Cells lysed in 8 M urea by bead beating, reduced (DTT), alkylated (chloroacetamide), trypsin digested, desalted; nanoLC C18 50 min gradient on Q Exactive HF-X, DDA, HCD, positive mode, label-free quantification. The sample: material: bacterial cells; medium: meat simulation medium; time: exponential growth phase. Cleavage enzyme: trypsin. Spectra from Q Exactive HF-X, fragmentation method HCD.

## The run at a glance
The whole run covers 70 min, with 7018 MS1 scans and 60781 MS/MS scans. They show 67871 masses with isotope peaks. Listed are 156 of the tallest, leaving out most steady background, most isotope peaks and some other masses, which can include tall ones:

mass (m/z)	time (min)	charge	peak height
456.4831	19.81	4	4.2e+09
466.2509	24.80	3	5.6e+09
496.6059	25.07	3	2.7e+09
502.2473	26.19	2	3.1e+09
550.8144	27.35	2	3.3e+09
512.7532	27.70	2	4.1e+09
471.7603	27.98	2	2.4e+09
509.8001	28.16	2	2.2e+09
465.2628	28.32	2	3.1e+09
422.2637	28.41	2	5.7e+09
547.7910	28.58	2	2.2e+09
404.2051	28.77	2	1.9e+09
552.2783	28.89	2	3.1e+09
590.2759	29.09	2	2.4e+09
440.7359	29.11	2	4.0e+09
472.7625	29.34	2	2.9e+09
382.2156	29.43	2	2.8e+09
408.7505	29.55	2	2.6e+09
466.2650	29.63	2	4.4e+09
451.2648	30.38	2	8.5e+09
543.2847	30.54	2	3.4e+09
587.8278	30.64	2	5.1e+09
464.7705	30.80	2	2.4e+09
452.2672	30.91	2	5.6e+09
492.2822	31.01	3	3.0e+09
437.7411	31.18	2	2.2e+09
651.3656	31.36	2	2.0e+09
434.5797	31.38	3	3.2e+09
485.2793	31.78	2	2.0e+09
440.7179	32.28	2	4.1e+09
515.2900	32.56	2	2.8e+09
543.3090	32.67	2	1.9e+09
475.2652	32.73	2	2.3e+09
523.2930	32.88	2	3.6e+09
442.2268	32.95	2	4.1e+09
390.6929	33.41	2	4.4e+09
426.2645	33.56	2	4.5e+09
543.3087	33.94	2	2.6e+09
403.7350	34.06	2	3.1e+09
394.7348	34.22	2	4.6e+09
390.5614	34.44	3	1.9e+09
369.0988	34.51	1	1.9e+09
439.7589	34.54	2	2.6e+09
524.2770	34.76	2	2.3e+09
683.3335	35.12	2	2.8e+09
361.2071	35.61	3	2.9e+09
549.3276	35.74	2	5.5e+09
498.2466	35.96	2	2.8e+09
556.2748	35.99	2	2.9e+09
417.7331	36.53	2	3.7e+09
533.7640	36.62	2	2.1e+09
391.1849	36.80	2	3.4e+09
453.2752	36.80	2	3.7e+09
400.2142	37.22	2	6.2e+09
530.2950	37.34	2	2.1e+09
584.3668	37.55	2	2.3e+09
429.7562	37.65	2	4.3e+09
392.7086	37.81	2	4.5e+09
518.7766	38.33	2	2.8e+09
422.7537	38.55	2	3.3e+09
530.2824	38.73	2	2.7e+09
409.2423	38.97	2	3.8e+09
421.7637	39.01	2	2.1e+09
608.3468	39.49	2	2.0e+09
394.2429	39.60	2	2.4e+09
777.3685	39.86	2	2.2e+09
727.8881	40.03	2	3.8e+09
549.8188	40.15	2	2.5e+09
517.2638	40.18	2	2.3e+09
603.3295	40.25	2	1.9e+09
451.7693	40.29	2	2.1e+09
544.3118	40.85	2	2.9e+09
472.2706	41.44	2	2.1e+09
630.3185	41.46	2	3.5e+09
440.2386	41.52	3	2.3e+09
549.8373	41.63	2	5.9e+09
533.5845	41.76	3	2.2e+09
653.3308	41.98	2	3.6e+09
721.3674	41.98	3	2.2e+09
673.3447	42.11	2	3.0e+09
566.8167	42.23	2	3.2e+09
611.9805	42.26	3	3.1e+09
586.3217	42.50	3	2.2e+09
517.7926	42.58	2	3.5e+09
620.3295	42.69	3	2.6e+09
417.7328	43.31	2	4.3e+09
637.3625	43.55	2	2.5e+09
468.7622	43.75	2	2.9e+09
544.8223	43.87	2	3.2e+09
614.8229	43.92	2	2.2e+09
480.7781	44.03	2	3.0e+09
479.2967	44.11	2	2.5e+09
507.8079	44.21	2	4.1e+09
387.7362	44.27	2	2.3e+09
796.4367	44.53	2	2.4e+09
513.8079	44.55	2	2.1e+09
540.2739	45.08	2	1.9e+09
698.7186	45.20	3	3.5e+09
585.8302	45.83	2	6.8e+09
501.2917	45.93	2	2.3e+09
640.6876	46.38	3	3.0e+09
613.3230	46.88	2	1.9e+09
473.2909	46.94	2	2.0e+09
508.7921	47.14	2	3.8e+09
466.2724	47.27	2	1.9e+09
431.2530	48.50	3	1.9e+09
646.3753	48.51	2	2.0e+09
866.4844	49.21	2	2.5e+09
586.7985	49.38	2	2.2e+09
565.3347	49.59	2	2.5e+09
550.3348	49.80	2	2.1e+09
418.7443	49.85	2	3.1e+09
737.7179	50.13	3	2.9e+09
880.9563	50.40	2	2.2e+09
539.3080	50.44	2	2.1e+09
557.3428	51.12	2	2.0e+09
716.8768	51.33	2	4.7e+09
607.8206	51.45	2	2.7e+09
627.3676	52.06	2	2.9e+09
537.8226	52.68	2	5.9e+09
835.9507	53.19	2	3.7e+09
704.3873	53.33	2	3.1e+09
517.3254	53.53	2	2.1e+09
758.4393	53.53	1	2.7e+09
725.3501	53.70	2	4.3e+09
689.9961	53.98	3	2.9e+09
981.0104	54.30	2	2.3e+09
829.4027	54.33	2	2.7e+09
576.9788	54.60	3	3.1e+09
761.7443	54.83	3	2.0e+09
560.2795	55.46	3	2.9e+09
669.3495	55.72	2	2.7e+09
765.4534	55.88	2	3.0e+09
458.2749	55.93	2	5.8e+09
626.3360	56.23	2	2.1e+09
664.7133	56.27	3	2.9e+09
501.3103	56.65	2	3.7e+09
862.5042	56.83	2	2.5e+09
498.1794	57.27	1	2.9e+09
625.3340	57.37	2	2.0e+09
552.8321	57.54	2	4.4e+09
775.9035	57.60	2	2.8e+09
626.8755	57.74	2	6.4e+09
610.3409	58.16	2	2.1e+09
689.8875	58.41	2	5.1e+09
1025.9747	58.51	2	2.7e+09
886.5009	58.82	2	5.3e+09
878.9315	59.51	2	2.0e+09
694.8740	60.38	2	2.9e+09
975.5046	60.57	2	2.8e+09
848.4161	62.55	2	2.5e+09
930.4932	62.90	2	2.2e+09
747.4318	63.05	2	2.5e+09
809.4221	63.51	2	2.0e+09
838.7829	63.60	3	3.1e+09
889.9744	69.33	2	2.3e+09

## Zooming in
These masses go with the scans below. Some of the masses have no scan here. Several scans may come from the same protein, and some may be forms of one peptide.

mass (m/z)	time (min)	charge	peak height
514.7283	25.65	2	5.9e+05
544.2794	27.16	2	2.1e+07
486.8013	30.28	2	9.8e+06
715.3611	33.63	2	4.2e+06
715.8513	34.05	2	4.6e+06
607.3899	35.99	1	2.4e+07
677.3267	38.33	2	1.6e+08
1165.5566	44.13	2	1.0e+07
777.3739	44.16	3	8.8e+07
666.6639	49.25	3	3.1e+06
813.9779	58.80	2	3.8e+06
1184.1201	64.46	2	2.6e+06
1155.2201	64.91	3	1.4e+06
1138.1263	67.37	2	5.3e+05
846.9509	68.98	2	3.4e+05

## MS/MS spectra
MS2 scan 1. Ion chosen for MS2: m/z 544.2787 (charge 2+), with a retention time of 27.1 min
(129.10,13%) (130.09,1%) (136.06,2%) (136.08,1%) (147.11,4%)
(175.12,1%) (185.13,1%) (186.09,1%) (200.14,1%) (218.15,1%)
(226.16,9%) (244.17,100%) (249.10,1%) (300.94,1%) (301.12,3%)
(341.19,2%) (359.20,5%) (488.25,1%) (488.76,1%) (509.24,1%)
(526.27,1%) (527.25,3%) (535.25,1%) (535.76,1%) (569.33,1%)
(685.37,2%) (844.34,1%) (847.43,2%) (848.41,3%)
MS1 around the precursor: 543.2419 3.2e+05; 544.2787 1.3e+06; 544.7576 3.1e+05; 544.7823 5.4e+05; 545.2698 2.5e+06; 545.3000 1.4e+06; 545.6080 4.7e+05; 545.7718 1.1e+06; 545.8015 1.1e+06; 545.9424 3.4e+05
Ions assigned: 147.11: y1; 359.20: b3; 129.10: y1-H2O; 130.09: y1-NH3; 341.19: b3-H2O; 535.76: precursor-NH3²⁺
Ranking:
- KETNQEPNK, outside chance, 25%
From: Chaperone protein DnaK (dnaK, A0AAW8R8X6, Carnobacterium divergens), if the peptide is right

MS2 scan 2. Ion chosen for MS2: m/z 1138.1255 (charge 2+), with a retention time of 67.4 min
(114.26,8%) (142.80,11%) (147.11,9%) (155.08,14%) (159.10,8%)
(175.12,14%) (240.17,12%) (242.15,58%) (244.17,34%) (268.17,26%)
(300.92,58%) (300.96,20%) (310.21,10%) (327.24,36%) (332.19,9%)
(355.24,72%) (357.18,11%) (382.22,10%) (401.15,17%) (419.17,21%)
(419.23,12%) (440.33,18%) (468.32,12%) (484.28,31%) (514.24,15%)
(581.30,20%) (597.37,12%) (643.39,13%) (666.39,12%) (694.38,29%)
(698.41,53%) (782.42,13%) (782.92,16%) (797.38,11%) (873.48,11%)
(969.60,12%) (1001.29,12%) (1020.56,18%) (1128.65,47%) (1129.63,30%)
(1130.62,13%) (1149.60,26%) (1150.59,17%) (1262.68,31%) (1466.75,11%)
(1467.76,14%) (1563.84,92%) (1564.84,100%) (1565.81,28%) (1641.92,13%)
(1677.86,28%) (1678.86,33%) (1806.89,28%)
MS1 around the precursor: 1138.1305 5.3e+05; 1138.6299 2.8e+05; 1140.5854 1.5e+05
Ions assigned: 175.12: y1; 643.39: y6; 873.48: y8; 1020.56: y9; 1149.60: y10; 1262.68: y11; 1466.75: y13; 1563.84: y14; 782.42: y14²⁺; 1677.86: y15; 1806.89: y16; 242.15: b3; 355.24: b4; 468.32: b5; 597.37: b6; 694.38: b7-NH3; 327.24: a4; 440.33: a5; 357.18: internal IEN; 782.92: y14²⁺+i; 1467.76: y13+i; 1564.84: y14+i; 1678.86: y15+i
Ranking:
- IGALIENPGFLEFETGLANLR picked at isotope +1, secure, 99%
From: ABC transporter ATP-binding protein (KII88_04145, A0AB35FYH6)

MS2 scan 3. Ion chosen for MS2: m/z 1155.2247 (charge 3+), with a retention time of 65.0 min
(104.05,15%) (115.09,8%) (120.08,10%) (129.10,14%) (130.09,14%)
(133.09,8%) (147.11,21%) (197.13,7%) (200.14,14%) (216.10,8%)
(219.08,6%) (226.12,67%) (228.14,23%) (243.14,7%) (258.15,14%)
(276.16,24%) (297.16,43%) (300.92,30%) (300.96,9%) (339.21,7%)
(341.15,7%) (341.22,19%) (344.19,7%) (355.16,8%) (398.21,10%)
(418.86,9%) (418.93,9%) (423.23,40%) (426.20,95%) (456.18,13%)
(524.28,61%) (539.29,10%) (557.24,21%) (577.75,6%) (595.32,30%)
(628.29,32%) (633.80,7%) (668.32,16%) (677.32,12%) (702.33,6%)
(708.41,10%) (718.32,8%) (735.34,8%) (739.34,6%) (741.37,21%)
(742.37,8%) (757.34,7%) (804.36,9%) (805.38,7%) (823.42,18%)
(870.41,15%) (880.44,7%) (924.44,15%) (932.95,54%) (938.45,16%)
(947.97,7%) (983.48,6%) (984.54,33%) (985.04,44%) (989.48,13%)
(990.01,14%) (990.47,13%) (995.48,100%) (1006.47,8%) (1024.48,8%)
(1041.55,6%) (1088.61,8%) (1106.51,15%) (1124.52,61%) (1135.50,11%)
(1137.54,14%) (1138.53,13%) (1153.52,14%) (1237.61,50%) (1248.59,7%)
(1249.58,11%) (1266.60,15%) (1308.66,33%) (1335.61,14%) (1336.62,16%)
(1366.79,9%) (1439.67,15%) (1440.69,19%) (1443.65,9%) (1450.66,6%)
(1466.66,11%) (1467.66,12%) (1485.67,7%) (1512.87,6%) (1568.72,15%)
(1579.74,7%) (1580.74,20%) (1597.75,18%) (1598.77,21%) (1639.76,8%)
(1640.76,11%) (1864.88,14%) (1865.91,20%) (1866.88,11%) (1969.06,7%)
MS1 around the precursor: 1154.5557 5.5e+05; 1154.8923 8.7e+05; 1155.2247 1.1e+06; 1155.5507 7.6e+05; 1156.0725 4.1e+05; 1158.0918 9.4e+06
Ions assigned: 147.11: y1; 276.16: y2; 423.23: y3; 524.28: y4; 595.32: y5; 708.41: y6; 823.42: y7; 938.45: y8; 995.48: y9; 1124.52: y10; 1237.61: y11; 1308.66: y12; 1439.67: y13; 1568.72: y14; 1639.76: y15; 1864.88: y17; 932.95: y17²⁺; 989.48: y18²⁺; 216.10: b2; 735.34: b7; 1024.48: b10; 1153.52: b11; 1266.60: b12; 1597.75: b15; 129.10: y1-H2O; 130.09: y1-NH3; 258.15: y2-H2O; 1106.51: y10-H2O; 924.44: y17-NH3²⁺; 355.16: b4-NH3; 718.32: b7-NH3; 804.36: b8-H2O; 1006.47: b10-H2O; 1135.50: b11-H2O; 1248.59: b12-H2O; 1249.58: b12-NH3; 1335.61: b13-H2O; 1336.62: b13-NH3; 1466.66: b14-H2O; 1467.66: b14-NH3; 1579.74: b15-H2O; 1580.74: b15-NH3; 219.08: internal SM; 226.12: internal PQ; 243.14: internal EI; 297.16: internal PQA; 339.21: internal LPQ; 426.20: internal PQAE; 557.24: internal PQAEM; 628.29: internal PQAEMA; 104.05: imm. M; 120.08: imm. F; 1440.69: y13+i; 1598.77: b15+i; 1640.76: y15+i
Ranking:
- QSGVSEFSTTEISMLPQAEMALEGDDLATFEK picked at isotope +2, secure, 99%
From: Probable transcriptional regulatory protein KII88_04035 (KII88_04035, A0AB35FZ36)

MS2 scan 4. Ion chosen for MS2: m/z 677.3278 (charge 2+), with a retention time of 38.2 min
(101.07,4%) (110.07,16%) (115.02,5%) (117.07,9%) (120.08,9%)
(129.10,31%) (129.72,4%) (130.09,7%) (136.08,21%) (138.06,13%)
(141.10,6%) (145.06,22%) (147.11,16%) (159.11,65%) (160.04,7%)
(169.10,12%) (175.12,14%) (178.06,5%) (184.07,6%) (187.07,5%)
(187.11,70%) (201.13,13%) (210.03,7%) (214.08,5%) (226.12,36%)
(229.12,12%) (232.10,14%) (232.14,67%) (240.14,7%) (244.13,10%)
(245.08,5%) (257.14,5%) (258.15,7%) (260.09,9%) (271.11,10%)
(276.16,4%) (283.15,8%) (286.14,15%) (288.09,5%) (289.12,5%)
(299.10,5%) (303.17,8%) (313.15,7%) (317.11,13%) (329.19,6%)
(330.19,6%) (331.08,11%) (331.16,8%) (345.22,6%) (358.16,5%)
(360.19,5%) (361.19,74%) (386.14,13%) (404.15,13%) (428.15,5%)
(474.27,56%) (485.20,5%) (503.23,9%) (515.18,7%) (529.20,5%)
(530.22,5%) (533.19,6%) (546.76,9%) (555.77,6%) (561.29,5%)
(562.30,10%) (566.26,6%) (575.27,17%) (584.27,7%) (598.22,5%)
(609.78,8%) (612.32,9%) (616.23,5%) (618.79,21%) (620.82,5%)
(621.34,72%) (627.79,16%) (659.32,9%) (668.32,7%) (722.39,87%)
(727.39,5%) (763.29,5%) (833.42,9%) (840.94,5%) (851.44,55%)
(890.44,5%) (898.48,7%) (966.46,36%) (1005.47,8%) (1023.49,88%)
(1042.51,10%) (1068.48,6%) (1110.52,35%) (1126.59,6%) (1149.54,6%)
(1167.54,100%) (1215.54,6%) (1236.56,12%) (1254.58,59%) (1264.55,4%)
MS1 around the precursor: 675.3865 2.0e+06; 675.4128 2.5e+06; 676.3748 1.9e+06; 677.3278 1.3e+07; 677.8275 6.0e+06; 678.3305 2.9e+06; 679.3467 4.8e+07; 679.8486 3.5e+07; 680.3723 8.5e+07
Ions assigned: 175.12: y1; 232.14: y2; 361.19: y3; 474.27: y4; 621.34: y5; 722.39: y6; 851.44: y7; 966.46: y8; 1023.49: y9; 1110.52: y10; 555.77: y10²⁺; 1167.54: y11; 584.27: y11²⁺; 1254.58: y12; 627.79: y12²⁺; 187.11: b2; 244.13: b3; 833.42: y7-H2O; 1005.47: y9-H2O; 546.76: y10-H2O²⁺; 1149.54: y11-H2O; 575.27: y11-H2O²⁺; 1236.56: y12-H2O; 618.79: y12-H2O²⁺; 169.10: b2-H2O; 226.12: b3-H2O; 313.15: b4-H2O; 485.20: b6-H2O; 159.11: a2; 668.32: precursor-H2O²⁺; 117.07: internal SG-CO; 145.06: internal SG; 187.07: internal EG; 214.08: internal SGS-H2O; 232.10: internal SGS; 245.08: internal DE; 260.09: internal SGD; 289.12: internal SGSG; 317.11: internal GSGD; 120.08: imm. F
Ranking:
- VSGSGDETFIEGR, secure, 99%
From: Probable transcriptional regulatory protein KII88_04035 (KII88_04035, A0AB35FZ36)

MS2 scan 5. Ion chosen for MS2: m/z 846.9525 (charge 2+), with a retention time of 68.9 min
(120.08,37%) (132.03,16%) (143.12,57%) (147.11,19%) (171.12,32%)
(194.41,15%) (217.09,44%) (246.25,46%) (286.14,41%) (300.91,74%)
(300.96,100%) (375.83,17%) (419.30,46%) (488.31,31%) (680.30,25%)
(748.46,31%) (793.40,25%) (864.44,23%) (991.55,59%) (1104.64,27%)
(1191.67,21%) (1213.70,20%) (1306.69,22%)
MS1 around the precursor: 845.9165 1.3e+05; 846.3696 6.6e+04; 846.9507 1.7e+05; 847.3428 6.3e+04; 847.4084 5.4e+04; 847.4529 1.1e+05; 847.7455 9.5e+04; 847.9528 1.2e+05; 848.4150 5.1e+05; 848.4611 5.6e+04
Ions assigned: 147.11: y1; 488.31: y4; 748.46: y6; 991.55: y8; 1104.64: y9; 1191.67: y10; 1306.69: y11; 171.12: b2; 286.14: b3; 143.12: a2; 217.09: internal DT; 120.08: imm. F
Ranking:
- GLDTDSIDQFIDLLK, secure, 99%
From: ABC transporter ATP-binding protein (KII88_04145, A0AB35FYH6)

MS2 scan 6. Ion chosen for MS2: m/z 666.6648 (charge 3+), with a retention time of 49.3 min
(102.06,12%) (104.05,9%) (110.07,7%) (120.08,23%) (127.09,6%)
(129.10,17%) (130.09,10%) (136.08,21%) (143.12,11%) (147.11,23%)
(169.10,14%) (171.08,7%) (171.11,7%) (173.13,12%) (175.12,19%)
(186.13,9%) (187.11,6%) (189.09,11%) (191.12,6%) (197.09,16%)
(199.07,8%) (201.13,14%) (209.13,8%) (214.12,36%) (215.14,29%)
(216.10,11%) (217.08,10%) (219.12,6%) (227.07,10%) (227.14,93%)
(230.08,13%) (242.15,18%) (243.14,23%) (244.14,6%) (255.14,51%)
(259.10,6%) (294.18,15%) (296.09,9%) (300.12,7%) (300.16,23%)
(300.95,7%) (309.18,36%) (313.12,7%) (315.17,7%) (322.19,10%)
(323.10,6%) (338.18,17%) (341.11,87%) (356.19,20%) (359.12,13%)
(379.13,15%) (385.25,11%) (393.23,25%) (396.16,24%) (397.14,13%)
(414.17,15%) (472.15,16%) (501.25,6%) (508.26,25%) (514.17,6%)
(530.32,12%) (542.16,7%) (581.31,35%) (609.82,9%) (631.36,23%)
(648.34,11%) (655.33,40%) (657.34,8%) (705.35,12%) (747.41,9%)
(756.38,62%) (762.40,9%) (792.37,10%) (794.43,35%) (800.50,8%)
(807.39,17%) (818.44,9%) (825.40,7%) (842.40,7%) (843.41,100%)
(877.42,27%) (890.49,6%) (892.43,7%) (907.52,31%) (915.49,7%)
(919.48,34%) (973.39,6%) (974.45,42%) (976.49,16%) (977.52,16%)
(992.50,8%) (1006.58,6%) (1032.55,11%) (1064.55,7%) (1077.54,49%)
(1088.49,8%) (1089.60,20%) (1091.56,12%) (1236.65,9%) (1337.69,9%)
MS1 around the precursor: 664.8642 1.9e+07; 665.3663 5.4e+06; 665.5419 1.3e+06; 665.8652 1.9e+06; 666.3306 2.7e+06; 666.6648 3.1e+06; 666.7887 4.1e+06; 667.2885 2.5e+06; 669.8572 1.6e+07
Ions assigned: 147.11: y1; 294.18: y2; 530.32: y4; 631.36: y5; 794.43: y6; 907.52: y7; 1006.58: y8; 1236.65: y10; 1337.69: y11; 892.43: y15²⁺; 214.12: b2; 315.17: b3; 129.10: y1-H2O; 130.09: y1-NH3; 890.49: y7-NH3; 609.82: y10-H2O²⁺; 197.09: b2-NH3; 973.39: b9-H2O; 186.13: a2; 102.06: imm. E; 110.07: imm. H; 120.08: imm. F; 136.08: imm. Y
Ranking:
- VNTSEETDDVLYTHVFK picked at isotope +1, secure, 99%
From: PRD domain-containing protein (KIJ07_00770, A0ABS7V1J5)

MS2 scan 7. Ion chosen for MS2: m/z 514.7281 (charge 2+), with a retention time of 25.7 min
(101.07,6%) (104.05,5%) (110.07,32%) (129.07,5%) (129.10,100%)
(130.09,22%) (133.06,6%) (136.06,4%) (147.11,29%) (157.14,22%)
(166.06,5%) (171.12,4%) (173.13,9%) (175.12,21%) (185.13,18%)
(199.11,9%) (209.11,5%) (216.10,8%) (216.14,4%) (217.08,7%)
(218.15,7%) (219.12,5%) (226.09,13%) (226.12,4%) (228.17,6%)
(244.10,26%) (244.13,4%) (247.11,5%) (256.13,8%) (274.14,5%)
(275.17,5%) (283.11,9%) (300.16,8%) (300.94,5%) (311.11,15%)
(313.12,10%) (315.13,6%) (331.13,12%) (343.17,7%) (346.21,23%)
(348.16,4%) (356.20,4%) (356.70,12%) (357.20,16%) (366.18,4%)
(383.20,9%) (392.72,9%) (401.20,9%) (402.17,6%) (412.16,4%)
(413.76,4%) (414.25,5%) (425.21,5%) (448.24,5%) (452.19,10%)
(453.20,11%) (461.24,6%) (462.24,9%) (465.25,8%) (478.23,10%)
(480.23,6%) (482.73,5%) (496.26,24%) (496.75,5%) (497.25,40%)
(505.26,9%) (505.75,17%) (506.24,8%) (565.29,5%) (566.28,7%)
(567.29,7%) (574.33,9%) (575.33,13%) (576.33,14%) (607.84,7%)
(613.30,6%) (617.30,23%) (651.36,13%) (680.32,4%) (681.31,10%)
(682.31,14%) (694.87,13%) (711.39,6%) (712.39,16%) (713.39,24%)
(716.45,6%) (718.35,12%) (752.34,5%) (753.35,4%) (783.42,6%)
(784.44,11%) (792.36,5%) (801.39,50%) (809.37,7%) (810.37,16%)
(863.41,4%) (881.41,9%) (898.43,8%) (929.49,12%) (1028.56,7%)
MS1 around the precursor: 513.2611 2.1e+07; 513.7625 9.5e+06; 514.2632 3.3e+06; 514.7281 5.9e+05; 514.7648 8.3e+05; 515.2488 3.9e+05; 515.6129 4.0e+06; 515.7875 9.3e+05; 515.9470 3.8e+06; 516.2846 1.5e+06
Ions assigned: 175.12: y1; 617.30: y5; 718.35: y6; 881.41: y7; 311.11: b2; 412.16: b3; 402.17: y3-NH3; 863.41: y7-H2O; 247.11: b2-CH4SO; 348.16: b3-CH4SO; 283.11: a2; 482.73: precursor-CH4SO²⁺; 104.05: imm. M
Ranking:
- M[Oxidation]YTPTEDR, probable, 90%
From: PRD domain-containing protein (KIJ07_00770, A0ABS7V1J5)

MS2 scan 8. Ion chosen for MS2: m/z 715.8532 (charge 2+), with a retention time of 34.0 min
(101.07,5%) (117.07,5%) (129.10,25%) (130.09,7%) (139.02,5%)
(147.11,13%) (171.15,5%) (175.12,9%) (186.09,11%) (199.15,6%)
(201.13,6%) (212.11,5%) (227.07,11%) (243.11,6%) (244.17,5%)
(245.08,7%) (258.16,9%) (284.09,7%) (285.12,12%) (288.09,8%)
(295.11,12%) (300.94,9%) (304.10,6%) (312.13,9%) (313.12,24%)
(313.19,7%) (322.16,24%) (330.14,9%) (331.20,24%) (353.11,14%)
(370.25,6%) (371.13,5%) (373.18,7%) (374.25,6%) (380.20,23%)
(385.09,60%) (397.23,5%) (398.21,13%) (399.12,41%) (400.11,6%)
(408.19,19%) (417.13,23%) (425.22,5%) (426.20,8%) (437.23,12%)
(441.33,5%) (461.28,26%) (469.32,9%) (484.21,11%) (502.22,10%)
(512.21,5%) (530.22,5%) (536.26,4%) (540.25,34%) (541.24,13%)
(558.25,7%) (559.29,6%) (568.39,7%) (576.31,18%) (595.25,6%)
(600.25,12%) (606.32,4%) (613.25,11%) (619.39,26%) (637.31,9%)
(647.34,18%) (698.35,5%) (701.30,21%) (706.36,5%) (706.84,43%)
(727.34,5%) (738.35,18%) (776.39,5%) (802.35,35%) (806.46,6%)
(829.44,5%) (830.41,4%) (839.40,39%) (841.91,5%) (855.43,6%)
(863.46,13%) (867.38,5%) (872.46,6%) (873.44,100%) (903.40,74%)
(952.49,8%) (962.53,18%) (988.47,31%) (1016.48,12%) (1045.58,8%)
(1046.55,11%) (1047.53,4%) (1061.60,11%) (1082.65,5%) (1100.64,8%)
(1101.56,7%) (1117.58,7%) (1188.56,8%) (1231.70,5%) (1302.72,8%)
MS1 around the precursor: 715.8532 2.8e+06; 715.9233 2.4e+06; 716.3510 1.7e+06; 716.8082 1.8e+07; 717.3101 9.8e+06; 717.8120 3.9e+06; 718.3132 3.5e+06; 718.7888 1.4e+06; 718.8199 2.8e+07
Ions assigned: 147.11: y1; 374.25: y3; 461.28: y4; 576.31: y5; 647.34: y6; 776.39: y7; 873.44: y8; 988.47: y9; 1101.56: y10; 186.09: b2; 243.11: b3; 330.14: b4; 558.25: b6; 129.10: y1-H2O; 130.09: y1-NH3; 855.43: y8-H2O; 312.13: b4-H2O; 313.12: b4-NH3; 425.22: b5-H2O; 426.20: b5-NH3; 540.25: b6-H2O; 541.24: b6-NH3; 637.31: b7-H2O; 101.07: a1; 706.84: precursor-H2O²⁺; 373.18: internal GSID
Ranking:
- QGGSIDPEAN[Deamidated]SNLK, secure, 99%
From: Probable transcriptional regulatory protein KII88_04035 (KII88_04035, A0AB35FZ36)

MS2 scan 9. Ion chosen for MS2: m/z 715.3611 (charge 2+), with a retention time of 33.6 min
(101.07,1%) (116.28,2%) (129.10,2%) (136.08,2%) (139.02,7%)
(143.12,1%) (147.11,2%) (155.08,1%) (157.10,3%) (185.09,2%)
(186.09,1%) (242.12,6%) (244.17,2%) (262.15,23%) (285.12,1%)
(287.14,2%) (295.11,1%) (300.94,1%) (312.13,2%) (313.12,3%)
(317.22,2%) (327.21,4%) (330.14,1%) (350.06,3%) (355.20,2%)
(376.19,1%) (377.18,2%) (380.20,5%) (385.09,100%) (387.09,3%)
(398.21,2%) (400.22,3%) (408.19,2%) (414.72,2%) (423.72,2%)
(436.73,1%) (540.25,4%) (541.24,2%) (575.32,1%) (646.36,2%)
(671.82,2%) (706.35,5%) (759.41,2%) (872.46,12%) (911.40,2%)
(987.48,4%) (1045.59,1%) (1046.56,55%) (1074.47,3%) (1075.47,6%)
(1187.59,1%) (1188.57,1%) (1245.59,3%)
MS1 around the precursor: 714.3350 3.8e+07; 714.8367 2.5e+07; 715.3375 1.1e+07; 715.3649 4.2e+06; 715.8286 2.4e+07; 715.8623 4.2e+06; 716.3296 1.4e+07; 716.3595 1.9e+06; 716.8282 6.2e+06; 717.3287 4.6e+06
Compared with scan 8, the neutral mass is about 0.98 Da lighter. The peaks in common include scan 8's b2, b4 and y1. Shifted by that mass: scan 8's y5 to 575.32, y6 to 646.36, y8 to 872.46, y9 to 987.48.
Ions assigned: 147.11: y1; 575.32: y5; 646.36: y6; 872.46: y8; 436.73: y8²⁺; 987.48: y9; 1187.59: y11; 186.09: b2; 330.14: b4; 129.10: y1-H2O; 312.13: b4-H2O; 313.12: b4-NH3; 540.25: b6-H2O; 101.07: a1; 706.35: precursor-H2O²⁺
Ranking:
- QGGSIDPEANSNLK, probable, 90%
From: Probable transcriptional regulatory protein KII88_04035 (KII88_04035, A0AB35FZ36)

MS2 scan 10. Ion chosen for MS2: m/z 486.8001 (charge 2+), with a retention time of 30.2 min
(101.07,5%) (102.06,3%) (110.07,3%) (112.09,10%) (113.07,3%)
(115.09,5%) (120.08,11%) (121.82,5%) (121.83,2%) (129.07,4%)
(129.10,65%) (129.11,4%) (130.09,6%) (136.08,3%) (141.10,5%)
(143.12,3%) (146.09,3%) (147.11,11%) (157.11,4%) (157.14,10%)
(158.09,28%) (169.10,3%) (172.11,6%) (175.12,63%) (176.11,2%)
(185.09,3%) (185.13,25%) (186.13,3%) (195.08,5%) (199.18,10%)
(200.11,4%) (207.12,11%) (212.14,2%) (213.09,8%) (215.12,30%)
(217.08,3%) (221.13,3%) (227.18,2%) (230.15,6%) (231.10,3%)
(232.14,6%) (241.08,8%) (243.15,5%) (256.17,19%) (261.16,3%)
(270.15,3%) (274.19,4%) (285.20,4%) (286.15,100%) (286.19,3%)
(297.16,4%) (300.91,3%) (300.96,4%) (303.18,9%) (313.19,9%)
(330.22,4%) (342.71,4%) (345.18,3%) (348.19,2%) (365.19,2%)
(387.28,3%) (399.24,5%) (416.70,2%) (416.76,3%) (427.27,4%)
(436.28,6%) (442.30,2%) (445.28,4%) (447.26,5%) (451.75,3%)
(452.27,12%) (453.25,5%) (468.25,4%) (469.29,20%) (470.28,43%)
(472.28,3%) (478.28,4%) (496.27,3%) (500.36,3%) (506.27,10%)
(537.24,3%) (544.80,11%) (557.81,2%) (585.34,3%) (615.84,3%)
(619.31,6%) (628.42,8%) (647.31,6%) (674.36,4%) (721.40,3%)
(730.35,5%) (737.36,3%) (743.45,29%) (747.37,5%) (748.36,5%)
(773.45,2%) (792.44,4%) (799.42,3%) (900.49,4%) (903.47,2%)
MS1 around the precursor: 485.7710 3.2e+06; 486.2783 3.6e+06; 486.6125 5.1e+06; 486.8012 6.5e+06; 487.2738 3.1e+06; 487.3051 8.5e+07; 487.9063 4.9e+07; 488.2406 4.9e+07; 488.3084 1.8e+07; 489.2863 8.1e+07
Ions assigned: 175.12: y1; 387.28: y3; 500.36: y4; 628.42: y5; 743.45: y6; 436.28: y7²⁺; 230.15: b2; 345.18: b3; 157.11: y1-H2O; 158.09: y1-NH3; 427.27: y7-H2O²⁺; 212.14: b2-H2O; 478.28: precursor-NH3²⁺; 101.07: imm. Q; 112.09: imm. R-NH3; 129.11: imm. R
Ranking:
- TKDQIVIR, secure, 99%
From: PRD domain-containing protein (KIJ07_00770, A0ABS7V1J5)

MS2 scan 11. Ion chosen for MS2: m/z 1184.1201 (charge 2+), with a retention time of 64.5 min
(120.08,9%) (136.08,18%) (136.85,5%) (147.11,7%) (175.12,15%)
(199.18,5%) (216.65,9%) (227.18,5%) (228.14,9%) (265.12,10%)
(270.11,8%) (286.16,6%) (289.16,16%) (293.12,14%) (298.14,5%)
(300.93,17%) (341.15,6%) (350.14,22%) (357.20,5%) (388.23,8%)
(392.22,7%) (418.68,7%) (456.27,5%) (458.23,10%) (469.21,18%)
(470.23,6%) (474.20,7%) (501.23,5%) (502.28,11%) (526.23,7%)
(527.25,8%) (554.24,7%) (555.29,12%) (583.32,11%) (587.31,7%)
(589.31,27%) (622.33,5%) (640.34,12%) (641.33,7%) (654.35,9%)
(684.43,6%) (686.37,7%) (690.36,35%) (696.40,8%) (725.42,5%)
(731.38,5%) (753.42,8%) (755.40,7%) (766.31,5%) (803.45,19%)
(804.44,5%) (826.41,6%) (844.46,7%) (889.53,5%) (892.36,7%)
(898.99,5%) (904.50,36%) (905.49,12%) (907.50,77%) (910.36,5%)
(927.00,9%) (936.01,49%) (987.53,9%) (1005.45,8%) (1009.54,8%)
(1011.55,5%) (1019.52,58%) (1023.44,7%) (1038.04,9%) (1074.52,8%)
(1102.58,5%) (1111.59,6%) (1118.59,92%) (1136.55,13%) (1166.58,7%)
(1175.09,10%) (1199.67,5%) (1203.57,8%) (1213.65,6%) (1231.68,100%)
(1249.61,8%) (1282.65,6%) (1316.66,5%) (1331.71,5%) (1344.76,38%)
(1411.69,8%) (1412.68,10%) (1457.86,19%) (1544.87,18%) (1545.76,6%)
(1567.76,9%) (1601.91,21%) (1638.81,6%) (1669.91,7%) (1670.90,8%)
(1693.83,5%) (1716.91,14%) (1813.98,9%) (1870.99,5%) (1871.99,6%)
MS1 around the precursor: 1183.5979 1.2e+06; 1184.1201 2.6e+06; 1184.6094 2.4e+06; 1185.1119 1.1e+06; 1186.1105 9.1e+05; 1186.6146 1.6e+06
Ions assigned: 175.12: y1; 289.16: y2; 388.23: y3; 502.28: y4; 589.31: y5; 690.36: y6; 803.45: y7; 904.50: y8; 1019.52: y9; 1118.59: y10; 1231.68: y11; 1344.76: y12; 1457.86: y13; 1544.87: y14; 1601.91: y15; 1716.91: y16; 1813.98: y17; 907.50: y17²⁺; 1870.99: y18; 936.01: y18²⁺; 1009.54: y19²⁺; 1038.04: y20²⁺; 1102.58: y21²⁺; 293.12: b2; 350.14: b3; 554.24: b5; 766.31: b7; 910.36: b9; 1023.44: b10; 1136.55: b11; 1249.61: b12; 1213.65: y11-H2O; 898.99: y17-NH3²⁺; 927.00: y18-H2O²⁺; 892.36: b9-H2O; 1005.45: b10-H2O; 265.12: a2; 526.23: a5; 1175.09: precursor-H2O²⁺; 199.18: internal LI-CO; 227.18: internal LI; 270.11: internal GPN[Deamidated]; 583.32: internal PN[Deamidated]GSLI; 120.08: imm. F; 136.08: imm. Y; 1871.99: y18+i
Ranking:
- YEGFGPN[Deamidated]GSLIIVDTLTSNVNR, probable, 90%
From: Probable transcriptional regulatory protein KII88_04035 (KII88_04035, A0AB35FZ36)

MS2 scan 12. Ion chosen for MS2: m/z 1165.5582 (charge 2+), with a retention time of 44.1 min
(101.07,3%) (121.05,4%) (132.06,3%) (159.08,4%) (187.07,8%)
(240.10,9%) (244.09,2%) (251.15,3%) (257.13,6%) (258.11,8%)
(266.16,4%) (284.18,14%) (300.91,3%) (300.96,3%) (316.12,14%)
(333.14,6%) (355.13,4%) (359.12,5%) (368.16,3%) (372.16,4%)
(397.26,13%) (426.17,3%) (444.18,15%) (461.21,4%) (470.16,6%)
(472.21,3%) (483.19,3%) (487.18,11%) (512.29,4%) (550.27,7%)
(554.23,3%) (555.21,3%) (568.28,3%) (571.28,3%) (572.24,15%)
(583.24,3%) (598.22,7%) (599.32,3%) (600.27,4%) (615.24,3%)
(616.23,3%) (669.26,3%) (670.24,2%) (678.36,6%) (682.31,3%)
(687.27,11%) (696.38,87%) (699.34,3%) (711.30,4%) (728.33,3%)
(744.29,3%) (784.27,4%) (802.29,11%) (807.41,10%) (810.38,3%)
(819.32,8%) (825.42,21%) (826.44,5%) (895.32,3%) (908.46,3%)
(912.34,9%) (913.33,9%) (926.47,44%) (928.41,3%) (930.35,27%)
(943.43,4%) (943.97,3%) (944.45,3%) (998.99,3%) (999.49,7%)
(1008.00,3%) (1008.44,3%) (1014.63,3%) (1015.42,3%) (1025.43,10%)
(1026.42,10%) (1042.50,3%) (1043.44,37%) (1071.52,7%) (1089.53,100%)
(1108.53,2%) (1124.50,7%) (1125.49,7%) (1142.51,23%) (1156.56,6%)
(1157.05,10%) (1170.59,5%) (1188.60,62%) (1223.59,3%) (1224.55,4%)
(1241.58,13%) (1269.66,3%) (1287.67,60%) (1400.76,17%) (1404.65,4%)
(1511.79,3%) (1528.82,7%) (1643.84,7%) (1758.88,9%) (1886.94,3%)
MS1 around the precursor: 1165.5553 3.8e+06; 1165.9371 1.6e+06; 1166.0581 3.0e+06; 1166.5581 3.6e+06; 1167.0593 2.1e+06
Ions assigned: 284.18: y2; 397.26: y3; 512.29: y4; 599.32: y5; 696.38: y6; 825.42: y7; 926.47: y8; 1089.53: y9; 1188.60: y10; 1287.67: y11; 1400.76: y12; 1528.82: y13; 1643.84: y14; 1758.88: y15; 1886.94: y16; 943.97: y16²⁺; 1008.00: y17²⁺; 187.07: b2; 316.12: b3; 444.18: b4; 572.24: b5; 687.27: b6; 802.29: b7; 930.35: b8; 1043.44: b9; 1142.51: b10; 1241.58: b11; 1404.65: b12; 266.16: y2-H2O; 678.36: y6-H2O; 807.41: y7-H2O; 908.46: y8-H2O; 1071.52: y9-H2O; 1170.59: y10-H2O; 1269.66: y11-H2O; 1511.79: y13-NH3; 998.99: y17-H2O²⁺; 999.49: y17-NH3²⁺; 426.17: b4-H2O; 554.23: b5-H2O; 555.21: b5-NH3; 669.26: b6-H2O; 670.24: b6-NH3; 912.34: b8-H2O; 913.33: b8-NH3; 1025.43: b9-H2O; 1026.42: b9-NH3; 1124.50: b10-H2O; 1125.49: b10-NH3; 1224.55: b11-NH3; 159.08: a2; 1157.05: precursor-NH3²⁺; 240.10: internal EQ-H2O; 244.09: internal QD; 251.15: internal LH; 257.13: internal QQ; 258.11: internal EQ; 359.12: internal QDD; 372.16: internal QQD; 472.21: internal DDQI; 487.18: internal QQDD; 550.27: internal PSDLH; 101.07: imm. Q
Ranking:
- DAEQQDDQIVVYTEPSDLHK, secure, 99%
From: Probable transcriptional regulatory protein KII88_04035 (KII88_04035, A0AB35FZ36)

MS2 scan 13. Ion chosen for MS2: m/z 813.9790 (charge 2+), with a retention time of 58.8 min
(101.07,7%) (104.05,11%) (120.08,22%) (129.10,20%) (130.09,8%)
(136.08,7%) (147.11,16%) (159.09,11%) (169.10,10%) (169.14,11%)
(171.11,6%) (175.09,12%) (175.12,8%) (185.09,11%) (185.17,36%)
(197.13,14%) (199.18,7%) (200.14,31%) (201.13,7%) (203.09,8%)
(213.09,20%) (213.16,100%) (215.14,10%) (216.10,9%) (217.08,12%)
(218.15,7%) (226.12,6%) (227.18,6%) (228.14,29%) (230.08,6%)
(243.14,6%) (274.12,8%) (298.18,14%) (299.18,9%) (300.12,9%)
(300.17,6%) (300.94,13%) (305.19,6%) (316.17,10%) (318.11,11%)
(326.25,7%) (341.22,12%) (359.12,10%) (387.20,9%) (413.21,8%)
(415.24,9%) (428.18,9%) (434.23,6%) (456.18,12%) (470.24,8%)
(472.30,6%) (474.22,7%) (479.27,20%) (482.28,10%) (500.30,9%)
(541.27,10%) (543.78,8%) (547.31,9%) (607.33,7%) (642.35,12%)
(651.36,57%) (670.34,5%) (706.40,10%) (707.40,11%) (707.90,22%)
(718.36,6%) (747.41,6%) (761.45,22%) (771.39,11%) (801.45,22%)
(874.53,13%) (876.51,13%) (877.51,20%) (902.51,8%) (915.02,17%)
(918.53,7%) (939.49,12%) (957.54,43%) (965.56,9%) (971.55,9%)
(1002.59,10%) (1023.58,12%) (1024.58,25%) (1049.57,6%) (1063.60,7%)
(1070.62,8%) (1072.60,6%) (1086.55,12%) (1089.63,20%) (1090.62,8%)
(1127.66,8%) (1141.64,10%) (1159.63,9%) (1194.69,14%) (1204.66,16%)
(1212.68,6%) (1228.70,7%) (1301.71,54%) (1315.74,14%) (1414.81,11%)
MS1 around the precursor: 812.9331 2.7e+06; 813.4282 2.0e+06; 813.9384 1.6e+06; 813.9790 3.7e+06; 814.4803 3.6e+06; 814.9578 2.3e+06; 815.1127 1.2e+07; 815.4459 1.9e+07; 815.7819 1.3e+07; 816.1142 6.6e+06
Ions assigned: 147.11: y1; 218.15: y2; 305.19: y3; 434.23: y4; 547.31: y5; 761.45: y7; 874.53: y8; 1002.59: y10; 1089.63: y11; 1204.66: y12; 1301.71: y13; 651.36: y13²⁺; 707.90: y14²⁺; 213.16: b2; 326.25: b3; 129.10: y1-H2O; 130.09: y1-NH3; 200.14: y2-H2O; 201.13: y2-NH3; 1072.60: y11-NH3; 642.35: y13-H2O²⁺; 185.17: a2; 216.10: internal SGA; 300.12: internal PDS; 413.21: internal LPDS; 428.18: internal PDSGA; 541.27: internal PDSGAI
Ranking:
- VLLPDSGAITIIESAK, secure, 99%
From: ABC transporter ATP-binding protein (KII88_04145, A0AB35FYH6)
Likely co-fragmented peptide: TDSQGLFGIVQGAGFK, charge 2, m/z 812.93; its peaks: 217.08: b2; 607.33: y6; 706.40: y7; 876.51: y9; 1023.58: y10

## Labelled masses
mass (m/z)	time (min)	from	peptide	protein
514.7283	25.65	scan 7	M[Oxidation]YTPTEDR	PRD domain-containing protein (A0ABS7V1J5)
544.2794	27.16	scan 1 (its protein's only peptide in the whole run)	KETNQEPNK (only a guess)	dnaK, if the peptide is right (rests on one peptide)
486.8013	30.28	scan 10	TKDQIVIR	PRD domain-containing protein (A0ABS7V1J5)
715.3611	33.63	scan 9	QGGSIDPEANSNLK	Probable transcriptional regulatory protein KII88_04035 (A0AB35FZ36)
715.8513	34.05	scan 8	QGGSIDPEAN[Deamidated]SNLK	Probable transcriptional regulatory protein KII88_04035 (A0AB35FZ36)
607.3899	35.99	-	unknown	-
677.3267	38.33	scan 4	VSGSGDETFIEGR	Probable transcriptional regulatory protein KII88_04035 (A0AB35FZ36)
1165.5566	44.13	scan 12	DAEQQDDQIVVYTEPSDLHK	Probable transcriptional regulatory protein KII88_04035 (A0AB35FZ36)
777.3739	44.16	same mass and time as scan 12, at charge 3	DAEQQDDQIVVYTEPSDLHK	Probable transcriptional regulatory protein KII88_04035 (A0AB35FZ36)
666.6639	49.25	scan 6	VNTSEETDDVLYTHVFK picked at isotope +1	PRD domain-containing protein (A0ABS7V1J5)
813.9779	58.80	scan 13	VLLPDSGAITIIESAK	ABC transporter ATP-binding protein (A0AB35FYH6)
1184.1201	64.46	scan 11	YEGFGPN[Deamidated]GSLIIVDTLTSNVNR	Probable transcriptional regulatory protein KII88_04035 (A0AB35FZ36)
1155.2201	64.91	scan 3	QSGVSEFSTTEISMLPQAEMALEGDDLATFEK picked at isotope +2	Probable transcriptional regulatory protein KII88_04035 (A0AB35FZ36)
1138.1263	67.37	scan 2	IGALIENPGFLEFETGLANLR picked at isotope +1	ABC transporter ATP-binding protein (A0AB35FYH6)
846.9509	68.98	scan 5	GLDTDSIDQFIDLLK	ABC transporter ATP-binding protein (A0AB35FYH6)

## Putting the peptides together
- Scans 2, 5 and 13: 3 peptides of ABC transporter ATP-binding protein (KII88_04145, A0AB35FYH6). These scans cover residues 50-86 and 149-163 of its 199 residues.
- Scans 3, 4, 8, 9, 11 and 12: 5 peptides of Probable transcriptional regulatory protein KII88_04035 (KII88_04035, A0AB35FZ36). These scans cover residues 36-49, 72-106, 161-180 and 187-218 of its 238 residues.
- Scans 6, 7 and 10: 3 peptides of PRD domain-containing protein (KIJ07_00770, A0ABS7V1J5). These scans cover residues 46-53, 107-114 and 222-238 of its 285 residues.